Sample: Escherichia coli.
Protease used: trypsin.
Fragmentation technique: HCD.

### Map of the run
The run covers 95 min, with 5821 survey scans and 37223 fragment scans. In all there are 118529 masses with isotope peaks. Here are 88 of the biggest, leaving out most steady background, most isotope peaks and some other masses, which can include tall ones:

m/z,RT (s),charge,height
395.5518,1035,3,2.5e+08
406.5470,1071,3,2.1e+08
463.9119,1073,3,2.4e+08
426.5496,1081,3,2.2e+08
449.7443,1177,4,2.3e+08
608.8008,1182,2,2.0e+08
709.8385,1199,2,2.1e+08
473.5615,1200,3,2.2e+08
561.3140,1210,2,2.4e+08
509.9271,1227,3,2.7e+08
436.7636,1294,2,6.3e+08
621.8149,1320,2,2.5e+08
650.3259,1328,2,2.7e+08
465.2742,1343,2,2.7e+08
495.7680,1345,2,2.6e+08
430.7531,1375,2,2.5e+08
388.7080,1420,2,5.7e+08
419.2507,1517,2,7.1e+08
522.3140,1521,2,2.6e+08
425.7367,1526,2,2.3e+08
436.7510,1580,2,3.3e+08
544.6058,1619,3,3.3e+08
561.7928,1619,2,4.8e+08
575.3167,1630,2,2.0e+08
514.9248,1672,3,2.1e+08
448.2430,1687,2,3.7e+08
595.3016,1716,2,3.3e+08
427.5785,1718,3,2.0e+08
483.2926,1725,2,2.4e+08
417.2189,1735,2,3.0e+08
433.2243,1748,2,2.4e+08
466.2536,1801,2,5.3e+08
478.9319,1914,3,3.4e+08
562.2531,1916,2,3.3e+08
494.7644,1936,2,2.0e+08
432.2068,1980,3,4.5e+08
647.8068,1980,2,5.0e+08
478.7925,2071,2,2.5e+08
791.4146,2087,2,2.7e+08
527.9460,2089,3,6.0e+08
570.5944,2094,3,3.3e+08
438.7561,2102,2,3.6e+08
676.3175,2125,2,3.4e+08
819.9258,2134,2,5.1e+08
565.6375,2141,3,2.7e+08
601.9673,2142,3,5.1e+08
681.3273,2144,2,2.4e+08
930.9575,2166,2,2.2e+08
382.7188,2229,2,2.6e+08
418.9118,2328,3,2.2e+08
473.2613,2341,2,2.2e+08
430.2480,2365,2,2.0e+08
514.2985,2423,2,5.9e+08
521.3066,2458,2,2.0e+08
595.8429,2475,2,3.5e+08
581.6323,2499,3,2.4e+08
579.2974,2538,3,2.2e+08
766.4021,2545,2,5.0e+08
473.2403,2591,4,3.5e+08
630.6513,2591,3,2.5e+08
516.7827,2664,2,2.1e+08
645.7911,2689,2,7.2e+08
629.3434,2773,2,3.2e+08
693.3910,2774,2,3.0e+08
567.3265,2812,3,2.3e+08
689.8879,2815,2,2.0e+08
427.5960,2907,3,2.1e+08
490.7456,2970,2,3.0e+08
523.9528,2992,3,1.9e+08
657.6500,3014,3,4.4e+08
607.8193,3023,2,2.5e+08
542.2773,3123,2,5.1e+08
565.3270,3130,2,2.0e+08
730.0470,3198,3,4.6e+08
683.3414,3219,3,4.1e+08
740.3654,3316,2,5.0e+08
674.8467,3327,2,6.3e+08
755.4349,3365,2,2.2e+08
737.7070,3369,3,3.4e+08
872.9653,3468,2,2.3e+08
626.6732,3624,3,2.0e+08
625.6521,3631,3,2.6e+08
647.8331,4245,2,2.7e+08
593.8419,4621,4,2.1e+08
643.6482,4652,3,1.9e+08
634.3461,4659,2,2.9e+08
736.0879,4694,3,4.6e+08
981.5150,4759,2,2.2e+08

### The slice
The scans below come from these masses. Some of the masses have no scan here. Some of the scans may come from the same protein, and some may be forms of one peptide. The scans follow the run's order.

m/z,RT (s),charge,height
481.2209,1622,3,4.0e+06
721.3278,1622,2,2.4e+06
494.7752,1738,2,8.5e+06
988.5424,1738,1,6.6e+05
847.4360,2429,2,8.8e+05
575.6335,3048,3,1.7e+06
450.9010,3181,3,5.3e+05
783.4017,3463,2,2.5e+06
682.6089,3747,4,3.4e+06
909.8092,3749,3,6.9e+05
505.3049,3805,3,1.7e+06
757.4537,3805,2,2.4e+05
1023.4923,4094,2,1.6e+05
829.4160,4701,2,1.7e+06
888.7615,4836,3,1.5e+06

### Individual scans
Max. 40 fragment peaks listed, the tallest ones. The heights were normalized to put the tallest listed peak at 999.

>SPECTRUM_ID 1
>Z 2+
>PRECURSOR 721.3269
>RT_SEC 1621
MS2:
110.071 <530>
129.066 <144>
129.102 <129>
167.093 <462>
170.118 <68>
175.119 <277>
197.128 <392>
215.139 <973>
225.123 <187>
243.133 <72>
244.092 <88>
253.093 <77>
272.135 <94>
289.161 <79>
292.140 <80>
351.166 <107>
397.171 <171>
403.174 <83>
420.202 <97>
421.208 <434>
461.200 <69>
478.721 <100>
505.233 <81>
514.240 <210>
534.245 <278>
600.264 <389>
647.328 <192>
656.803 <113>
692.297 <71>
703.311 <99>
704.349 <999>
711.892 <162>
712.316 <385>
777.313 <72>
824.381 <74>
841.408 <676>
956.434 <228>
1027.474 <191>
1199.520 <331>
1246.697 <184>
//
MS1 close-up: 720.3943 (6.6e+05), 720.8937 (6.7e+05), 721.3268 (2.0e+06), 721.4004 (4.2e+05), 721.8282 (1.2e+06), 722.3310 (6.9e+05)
Rank 1: EIGDADHGLNMNR
How sure: secure
From: PEP-dependent dihydroxyacetone kinase, ADP-binding subunit DhaL (dhaL, P76014)
Fragment assignments:
| m/z | ion |
|---|---|
| 110.071 | imm. H |
| 175.119 | y1 |
| 215.139 | a2 |
| 225.123 | b2-H2O |
| 243.133 | b2 |
| 244.092 | GDA internal |
| 253.093 | DH internal |
| 272.135 | y2-NH3 |
| 289.161 | y2 |
| 397.171 | b4-H2O |
| 403.174 | y3-NH3 |
| 420.202 | y3 |
| 421.208 | y7²⁺ |
| 478.721 | y8²⁺ |
| 505.233 | y9-H2O²⁺ |
| 514.240 | y9²⁺ |
| 534.245 | y4 |
| 600.264 | y11²⁺ |
| 647.328 | y5 |
| 656.803 | y12²⁺ |
| 704.349 | y6 |
| 712.316 | prec-H2O²⁺ |
| 777.313 | b8-H2O |
| 824.381 | y7-NH3 |
| 841.408 | y7 |
| 956.434 | y8 |
| 1027.474 | y9 |
| 1199.520 | y11 |

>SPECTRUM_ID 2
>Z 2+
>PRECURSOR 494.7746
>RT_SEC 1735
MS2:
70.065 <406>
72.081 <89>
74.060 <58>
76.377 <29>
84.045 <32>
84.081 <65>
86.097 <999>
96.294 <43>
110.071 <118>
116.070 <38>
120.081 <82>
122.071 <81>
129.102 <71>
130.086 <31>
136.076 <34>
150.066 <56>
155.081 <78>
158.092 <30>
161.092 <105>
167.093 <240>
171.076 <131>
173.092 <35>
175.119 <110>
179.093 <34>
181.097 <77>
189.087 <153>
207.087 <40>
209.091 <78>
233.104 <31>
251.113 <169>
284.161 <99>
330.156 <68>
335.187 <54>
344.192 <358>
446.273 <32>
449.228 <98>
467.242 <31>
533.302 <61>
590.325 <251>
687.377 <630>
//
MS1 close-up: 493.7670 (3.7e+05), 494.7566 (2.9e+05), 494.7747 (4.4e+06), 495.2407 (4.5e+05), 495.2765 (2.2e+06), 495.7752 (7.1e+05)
Rank 1: TSLPGSTGLR
How sure: secure
From: Aerobic glycerol-3-phosphate dehydrogenase (glpD, P13035)
Fragment assignments:
| m/z | ion |
|---|---|
| 70.065 | imm. P |
| 74.060 | a1 |
| 86.097 | imm. L/I |
| 155.081 | PG internal |
| 158.092 | y1-NH3 |
| 161.092 | a2 |
| 171.076 | b2-H2O |
| 175.119 | y1 |
| 189.087 | b2 |
| 284.161 | b3-H2O |
| 335.187 | y7-H2O²⁺ |
| 344.192 | y7²⁺ |
| 446.273 | y4 |
| 533.302 | y5 |
| 590.325 | y6 |
| 687.377 | y7 |

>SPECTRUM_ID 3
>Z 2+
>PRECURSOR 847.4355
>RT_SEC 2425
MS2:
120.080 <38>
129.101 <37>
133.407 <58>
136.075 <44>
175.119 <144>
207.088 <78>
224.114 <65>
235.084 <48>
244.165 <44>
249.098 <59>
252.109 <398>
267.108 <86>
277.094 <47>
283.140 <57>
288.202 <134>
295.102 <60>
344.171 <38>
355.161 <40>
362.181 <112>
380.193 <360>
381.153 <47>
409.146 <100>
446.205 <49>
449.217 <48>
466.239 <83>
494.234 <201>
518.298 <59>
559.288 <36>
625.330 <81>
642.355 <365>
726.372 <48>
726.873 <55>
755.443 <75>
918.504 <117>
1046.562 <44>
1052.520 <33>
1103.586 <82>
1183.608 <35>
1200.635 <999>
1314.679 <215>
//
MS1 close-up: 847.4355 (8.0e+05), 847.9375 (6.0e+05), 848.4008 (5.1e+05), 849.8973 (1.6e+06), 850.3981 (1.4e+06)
Rank 1: LEHNPGQYIPQELR
How sure: secure
From: Fumarate hydratase class I, anaerobic (fumB, P14407)
Fragment assignments:
| m/z | ion |
|---|---|
| 136.075 | imm. Y |
| 175.119 | y1 |
| 224.114 | HN-CO internal |
| 249.098 | EH-H2O internal |
| 252.109 | HN internal |
| 267.108 | EH internal |
| 283.140 | PGQ internal |
| 288.202 | y2 |
| 355.161 | PQE internal |
| 362.181 | b3-H2O |
| 380.193 | b3 |
| 381.153 | EHN internal |
| 446.205 | PGQY internal |
| 466.239 | a4 |
| 494.234 | b4 |
| 559.288 | PGQYI internal |
| 625.330 | y5-NH3 |
| 642.355 | y5 |
| 726.372 | y12²⁺ |
| 726.873 | y12²⁺+i |
| 755.443 | y6 |
| 918.504 | y7 |
| 1046.562 | y8 |
| 1052.520 | b9 |
| 1103.586 | y9 |
| 1183.608 | y10-NH3 |
| 1200.635 | y10 |
| 1314.679 | y11 |

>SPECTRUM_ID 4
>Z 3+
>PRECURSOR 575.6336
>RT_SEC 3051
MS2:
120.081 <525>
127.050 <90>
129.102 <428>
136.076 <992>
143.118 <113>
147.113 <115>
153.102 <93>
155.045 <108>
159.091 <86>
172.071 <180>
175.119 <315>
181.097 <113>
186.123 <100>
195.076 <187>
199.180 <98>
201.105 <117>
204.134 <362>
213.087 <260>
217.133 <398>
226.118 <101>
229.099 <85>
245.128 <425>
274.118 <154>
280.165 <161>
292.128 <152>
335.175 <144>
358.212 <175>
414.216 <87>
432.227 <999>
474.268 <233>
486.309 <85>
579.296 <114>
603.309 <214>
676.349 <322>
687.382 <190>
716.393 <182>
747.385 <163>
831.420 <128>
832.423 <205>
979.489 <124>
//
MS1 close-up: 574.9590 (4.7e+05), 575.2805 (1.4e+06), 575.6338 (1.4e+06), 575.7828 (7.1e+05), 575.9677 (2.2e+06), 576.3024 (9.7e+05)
Rank 1: SNKPFIYQAPFPMGK
How sure: secure
From: Fumarate hydratase class I, anaerobic (fumB, P14407)
Fragment assignments:
| m/z | ion |
|---|---|
| 120.081 | imm. F |
| 129.102 | y1-H2O |
| 136.076 | imm. Y |
| 147.113 | y1 |
| 186.123 | y2-H2O |
| 201.105 | PM-CO internal |
| 204.134 | y2 |
| 217.133 | PF-CO internal |
| 229.099 | PM internal |
| 245.128 | PF internal |
| 292.128 | YQ internal |
| 335.175 | y3 |
| 358.212 | PFI internal |
| 414.216 | y4-H2O |
| 432.227 | y4 |
| 486.309 | KPFI internal |
| 579.296 | y5 |
| 676.349 | y6 |
| 687.382 | b6 |
| 747.385 | y7 |
Probable second peptide in the scan: GNFDLEGLER, charge 2, m/z 575.28; its peaks: b2 172.071, y1 175.119, y4 474.268, y5 603.309, y6 716.393, y7 831.420

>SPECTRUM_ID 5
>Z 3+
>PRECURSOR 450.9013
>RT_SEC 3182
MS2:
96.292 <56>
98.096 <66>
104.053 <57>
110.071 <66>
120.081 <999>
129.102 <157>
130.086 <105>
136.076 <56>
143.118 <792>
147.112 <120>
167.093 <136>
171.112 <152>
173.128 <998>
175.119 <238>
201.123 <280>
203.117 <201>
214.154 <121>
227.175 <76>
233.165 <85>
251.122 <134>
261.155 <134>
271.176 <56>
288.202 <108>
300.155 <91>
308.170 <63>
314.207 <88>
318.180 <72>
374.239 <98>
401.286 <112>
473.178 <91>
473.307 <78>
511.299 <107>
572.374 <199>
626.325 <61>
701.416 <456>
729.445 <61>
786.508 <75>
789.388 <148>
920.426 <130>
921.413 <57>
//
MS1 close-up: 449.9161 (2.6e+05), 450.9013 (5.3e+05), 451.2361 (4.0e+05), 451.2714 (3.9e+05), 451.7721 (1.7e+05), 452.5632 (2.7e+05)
Rank 1: no reliable match

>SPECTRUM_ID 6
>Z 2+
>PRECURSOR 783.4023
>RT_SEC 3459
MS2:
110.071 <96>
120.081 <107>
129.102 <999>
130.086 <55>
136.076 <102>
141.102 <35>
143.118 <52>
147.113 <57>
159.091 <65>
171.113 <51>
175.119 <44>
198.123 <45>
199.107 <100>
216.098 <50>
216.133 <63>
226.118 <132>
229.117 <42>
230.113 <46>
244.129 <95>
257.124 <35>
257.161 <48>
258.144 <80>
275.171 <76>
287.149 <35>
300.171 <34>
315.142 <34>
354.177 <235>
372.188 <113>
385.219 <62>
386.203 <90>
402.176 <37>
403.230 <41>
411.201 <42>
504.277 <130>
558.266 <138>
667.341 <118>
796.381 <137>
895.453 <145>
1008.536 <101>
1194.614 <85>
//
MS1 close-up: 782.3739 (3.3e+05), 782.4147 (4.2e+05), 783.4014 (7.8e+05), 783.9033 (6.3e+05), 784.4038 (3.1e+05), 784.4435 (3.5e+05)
Rank 1: [+57.0215]-VSQWLVEYTQQK
How sure: favoured
From: a variant or close relative of Aerobic glycerol-3-phosphate dehydrogenase (glpD, P13035), if the peptide is right
Fragment assignments:
| m/z | ion |
|---|---|
| 129.102 | a1 |
| 130.086 | y1-NH3 |
| 136.076 | imm. Y |
| 147.113 | y1 |
| 159.091 | imm. W |
| 216.098 | SQ internal |
| 216.133 | a2 |
| 226.118 | b2-H2O |
| 229.117 | VE internal |
| 230.113 | TQ internal |
| 244.129 | b2 |
| 257.124 | QQ internal |
| 257.161 | y2-H2O |
| 258.144 | y2-NH3 |
| 275.171 | y2 |
| 287.149 | QW-CO internal |
| 300.171 | WL internal |
| 315.142 | QW internal |
| 354.177 | b3-H2O |
| 372.188 | b3 |
| 385.219 | y3-H2O |
| 386.203 | y3-NH3 |
| 402.176 | SQW internal |
| 403.230 | y3 |
| 504.277 | y4 |
| 558.266 | b4 |
| 667.341 | y5 |
| 796.381 | y6 |
| 895.453 | y7 |
| 1008.536 | y8 |
| 1194.614 | y9 |

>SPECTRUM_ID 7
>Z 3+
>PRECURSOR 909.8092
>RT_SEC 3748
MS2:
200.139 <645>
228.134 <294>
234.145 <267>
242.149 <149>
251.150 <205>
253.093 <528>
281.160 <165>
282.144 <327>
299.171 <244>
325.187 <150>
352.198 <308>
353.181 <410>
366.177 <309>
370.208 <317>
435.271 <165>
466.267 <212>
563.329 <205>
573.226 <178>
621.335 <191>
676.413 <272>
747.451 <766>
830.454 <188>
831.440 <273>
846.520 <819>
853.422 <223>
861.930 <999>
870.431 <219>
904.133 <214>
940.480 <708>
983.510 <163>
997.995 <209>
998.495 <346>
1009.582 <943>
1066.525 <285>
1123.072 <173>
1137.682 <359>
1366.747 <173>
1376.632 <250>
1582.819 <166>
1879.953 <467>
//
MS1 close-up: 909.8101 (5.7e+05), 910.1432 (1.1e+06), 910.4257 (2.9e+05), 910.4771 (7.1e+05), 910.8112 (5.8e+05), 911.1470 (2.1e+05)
Rank 1: QVAAILHDPEASENDKYVALQFLR
How sure: secure
From: Fumarate hydratase class I, anaerobic (fumB, P14407)
Fragment assignments:
| m/z | ion |
|---|---|
| 200.139 | a2 |
| 228.134 | b2 |
| 242.149 | LQ internal |
| 251.150 | LH internal |
| 253.093 | HD internal |
| 281.160 | b3-H2O |
| 282.144 | b3-NH3 |
| 299.171 | b3 |
| 352.198 | b4-H2O |
| 353.181 | b4-NH3 |
| 366.177 | LHD internal |
| 370.208 | b4 |
| 435.271 | y3 |
| 466.267 | b5-NH3 |
| 563.329 | y4 |
| 676.413 | y5 |
| 747.451 | y6 |
| 830.454 | b8-H2O |
| 831.440 | b8-NH3 |
| 846.520 | y7 |
| 904.133 | prec-NH3³⁺ |
| 940.480 | y16²⁺ |
| 997.995 | y17²⁺ |
| 998.495 | y17²⁺+i |
| 1009.582 | y8 |
| 1066.525 | y18²⁺ |
| 1123.072 | y19²⁺ |
| 1137.682 | y9 |
| 1366.747 | y11 |
| 1582.819 | y13 |
| 1879.953 | y16 |

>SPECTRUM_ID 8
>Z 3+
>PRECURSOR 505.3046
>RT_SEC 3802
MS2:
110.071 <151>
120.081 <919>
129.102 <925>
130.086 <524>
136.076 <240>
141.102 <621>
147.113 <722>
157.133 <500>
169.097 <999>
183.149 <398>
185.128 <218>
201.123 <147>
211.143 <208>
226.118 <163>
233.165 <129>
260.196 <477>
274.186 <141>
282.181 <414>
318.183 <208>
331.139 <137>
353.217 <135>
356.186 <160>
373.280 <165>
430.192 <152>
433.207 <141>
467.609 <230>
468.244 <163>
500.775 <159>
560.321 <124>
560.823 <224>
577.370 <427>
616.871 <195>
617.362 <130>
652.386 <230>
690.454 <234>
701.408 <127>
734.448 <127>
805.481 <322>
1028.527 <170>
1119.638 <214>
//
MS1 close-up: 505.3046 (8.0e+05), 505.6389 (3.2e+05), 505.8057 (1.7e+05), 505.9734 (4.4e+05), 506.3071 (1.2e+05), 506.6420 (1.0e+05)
Rank 1: LPAIADKDIGFILK
How sure: secure
From: PEP-dependent dihydroxyacetone kinase, ADP-binding subunit DhaL (dhaL, P76014)
Fragment assignments:
| m/z | ion |
|---|---|
| 120.081 | imm. F |
| 129.102 | y1-H2O |
| 130.086 | y1-NH3 |
| 141.102 | PA-CO internal |
| 147.113 | y1 |
| 157.133 | AI-CO internal |
| 169.097 | PA internal |
| 183.149 | a2 |
| 185.128 | AI internal |
| 211.143 | b2 |
| 260.196 | y2 |
| 282.181 | b3 |
| 318.183 | IGF internal |
| 353.217 | PAIA internal |
| 373.280 | y3 |
| 430.192 | ADKD internal |
| 433.207 | DIGF internal |
| 467.609 | y13³⁺ |
| 468.244 | PAIAD internal |
| 560.321 | y10²⁺ |
| 577.370 | y5 |
| 616.871 | y11²⁺ |
| 652.386 | y12²⁺ |
| 690.454 | y6 |
| 805.481 | y7 |
| 1119.638 | y10 |

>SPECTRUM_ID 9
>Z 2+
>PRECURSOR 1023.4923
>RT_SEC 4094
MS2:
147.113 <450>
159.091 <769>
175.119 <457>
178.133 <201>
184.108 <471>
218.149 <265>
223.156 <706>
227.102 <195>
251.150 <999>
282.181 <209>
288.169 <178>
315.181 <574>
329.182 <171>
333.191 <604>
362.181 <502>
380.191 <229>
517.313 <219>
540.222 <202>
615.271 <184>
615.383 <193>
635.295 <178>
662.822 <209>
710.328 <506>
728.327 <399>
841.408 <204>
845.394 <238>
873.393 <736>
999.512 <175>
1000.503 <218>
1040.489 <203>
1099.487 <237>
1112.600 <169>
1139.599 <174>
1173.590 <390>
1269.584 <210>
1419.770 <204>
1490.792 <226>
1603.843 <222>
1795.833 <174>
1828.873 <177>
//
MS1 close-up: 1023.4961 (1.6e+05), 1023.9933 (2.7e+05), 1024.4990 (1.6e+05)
Rank 1: HLEC[+57.0215]VAYPELGMEAIWK
How sure: secure
From: Fumarate hydratase class I, anaerobic (fumB, P14407)
Fragment assignments:
| m/z | ion |
|---|---|
| 147.113 | y1 |
| 159.091 | imm. W |
| 223.156 | a2 |
| 227.102 | PE internal |
| 251.150 | b2 |
| 315.181 | y2-H2O |
| 333.191 | y2 |
| 362.181 | b3-H2O |
| 380.191 | b3 |
| 517.313 | y4 |
| 540.222 | b4 |
| 635.295 | b11²⁺ |
| 710.328 | b6 |
| 845.394 | a7 |
| 873.393 | b7 |
| 1099.487 | b9 |
| 1173.590 | y10 |
| 1269.584 | b11 |
| 1795.833 | y15 |

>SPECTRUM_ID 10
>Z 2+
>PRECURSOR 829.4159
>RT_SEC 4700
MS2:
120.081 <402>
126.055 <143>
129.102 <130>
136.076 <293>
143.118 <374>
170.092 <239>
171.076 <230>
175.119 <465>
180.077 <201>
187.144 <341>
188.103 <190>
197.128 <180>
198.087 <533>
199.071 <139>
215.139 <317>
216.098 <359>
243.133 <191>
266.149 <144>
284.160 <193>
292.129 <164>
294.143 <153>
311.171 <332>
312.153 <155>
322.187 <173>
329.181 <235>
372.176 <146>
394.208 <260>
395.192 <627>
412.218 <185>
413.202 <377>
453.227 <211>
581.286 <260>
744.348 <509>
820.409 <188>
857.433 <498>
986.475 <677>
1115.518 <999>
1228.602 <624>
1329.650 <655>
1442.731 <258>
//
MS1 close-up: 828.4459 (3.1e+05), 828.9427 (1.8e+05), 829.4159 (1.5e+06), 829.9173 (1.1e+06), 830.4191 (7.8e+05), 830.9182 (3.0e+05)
Rank 1: QSLTLEELYQMFR
How sure: secure
From: PEP-dependent dihydroxyacetone kinase, ADP-binding subunit DhaL (dhaL, P76014)
Fragment assignments:
| m/z | ion |
|---|---|
| 120.081 | imm. F |
| 136.076 | imm. Y |
| 175.119 | y1 |
| 187.144 | LT-CO internal |
| 188.103 | a2 |
| 197.128 | LT-H2O internal |
| 198.087 | b2-H2O |
| 199.071 | b2-NH3 |
| 215.139 | LT internal |
| 216.098 | b2 |
| 243.133 | LE internal |
| 292.129 | YQ internal |
| 311.171 | b3-H2O |
| 312.153 | b3-NH3 |
| 322.187 | y2 |
| 329.181 | b3 |
| 372.176 | LEE internal |
| 412.218 | b4-H2O |
| 413.202 | b4-NH3 |
| 453.227 | y3 |
| 581.286 | y4 |
| 744.348 | y5 |
| 820.409 | prec-H2O²⁺ |
| 857.433 | y6 |
| 986.475 | y7 |
| 1115.518 | y8 |
| 1228.602 | y9 |
| 1329.650 | y10 |
| 1442.731 | y11 |

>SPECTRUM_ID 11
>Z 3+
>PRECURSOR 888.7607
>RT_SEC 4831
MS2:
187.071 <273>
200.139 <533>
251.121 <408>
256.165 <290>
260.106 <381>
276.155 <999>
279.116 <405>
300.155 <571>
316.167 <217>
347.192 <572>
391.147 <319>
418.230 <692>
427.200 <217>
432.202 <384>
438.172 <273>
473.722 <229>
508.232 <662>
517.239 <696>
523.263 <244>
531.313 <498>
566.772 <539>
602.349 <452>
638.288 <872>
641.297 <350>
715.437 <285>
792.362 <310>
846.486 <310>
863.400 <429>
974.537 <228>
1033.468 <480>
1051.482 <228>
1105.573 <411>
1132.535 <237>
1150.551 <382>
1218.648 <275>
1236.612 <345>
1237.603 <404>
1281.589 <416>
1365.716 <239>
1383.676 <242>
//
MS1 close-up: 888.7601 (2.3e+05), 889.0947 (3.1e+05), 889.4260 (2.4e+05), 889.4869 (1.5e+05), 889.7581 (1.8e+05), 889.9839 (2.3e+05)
Rank 1: SIGHQDPGATSVMFMMQMLALAAKE
How sure: secure
From: PEP-dependent dihydroxyacetone kinase, ADP-binding subunit DhaL (dhaL, P76014)
Fragment assignments:
| m/z | ion |
|---|---|
| 200.139 | AK internal |
| 251.121 | MF-CO internal |
| 256.165 | ALA internal |
| 260.106 | MQ internal |
| 276.155 | y2 |
| 279.116 | MF internal |
| 316.167 | MLA internal |
| 347.192 | y3 |
| 391.147 | MMQ internal |
| 418.230 | y4 |
| 432.202 | b9²⁺ |
| 438.172 | GHQD internal |
| 473.722 | b10-H2O²⁺ |
| 517.239 | b11-H2O²⁺ |
| 523.263 | b5 |
| 531.313 | y5 |
| 566.772 | b12-H2O²⁺ |
| 602.349 | y6 |
| 638.288 | b6 |
| 641.297 | b13²⁺ |
| 715.437 | y7 |
| 792.362 | b8 |
| 863.400 | b9 |
| 974.537 | y9 |
| 1033.468 | b11-H2O |
| 1051.482 | b11 |
| 1105.573 | y10 |
| 1132.535 | b12-H2O |
| 1150.551 | b12 |
| 1236.612 | y11 |
| 1281.589 | b13 |
| 1383.676 | y12 |
Probable second peptide in the scan: GELLFGTVDTWLIWK, charge 2, m/z 889.48; its peaks: b2 187.071, b3 300.155, y6 846.486, y10 1218.648, y11 1365.716

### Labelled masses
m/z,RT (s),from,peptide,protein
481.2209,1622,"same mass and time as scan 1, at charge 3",EIGDADHGLNMNR,dhaL
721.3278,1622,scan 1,EIGDADHGLNMNR,dhaL
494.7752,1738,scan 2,TSLPGSTGLR,glpD
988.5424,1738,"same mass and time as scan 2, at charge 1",TSLPGSTGLR,glpD
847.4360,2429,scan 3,LEHNPGQYIPQELR,fumB
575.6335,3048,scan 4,SNKPFIYQAPFPMGK,fumB
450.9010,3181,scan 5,unknown,-
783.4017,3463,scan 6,[+57.0215]-VSQWLVEYTQQK (uncertain),"a variant or close relative of glpD, if the peptide is right"
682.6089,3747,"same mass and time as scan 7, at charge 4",QVAAILHDPEASENDKYVALQFLR,fumB
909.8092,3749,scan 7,QVAAILHDPEASENDKYVALQFLR,fumB
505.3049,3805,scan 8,LPAIADKDIGFILK,dhaL
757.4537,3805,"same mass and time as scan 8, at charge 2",LPAIADKDIGFILK,dhaL
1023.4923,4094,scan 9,HLEC[+57.0215]VAYPELGMEAIWK,fumB
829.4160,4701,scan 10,QSLTLEELYQMFR,dhaL
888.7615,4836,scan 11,SIGHQDPGATSVMFMMQMLALAAKE,dhaL

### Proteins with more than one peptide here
- Scans 1, 8, 10 and 11: 4 peptides of PEP-dependent dihydroxyacetone kinase, ADP-binding subunit DhaL (dhaL, P76014). These scans cover residues 32-44, 53-66, 99-111 and 186-210 of its 210 residues.
- Scans 3, 4, 7 and 9: 4 peptides of Fumarate hydratase class I, anaerobic (fumB, P14407). These scans cover residues 2-16, 69-92, 338-351 and 499-515 of its 548 residues.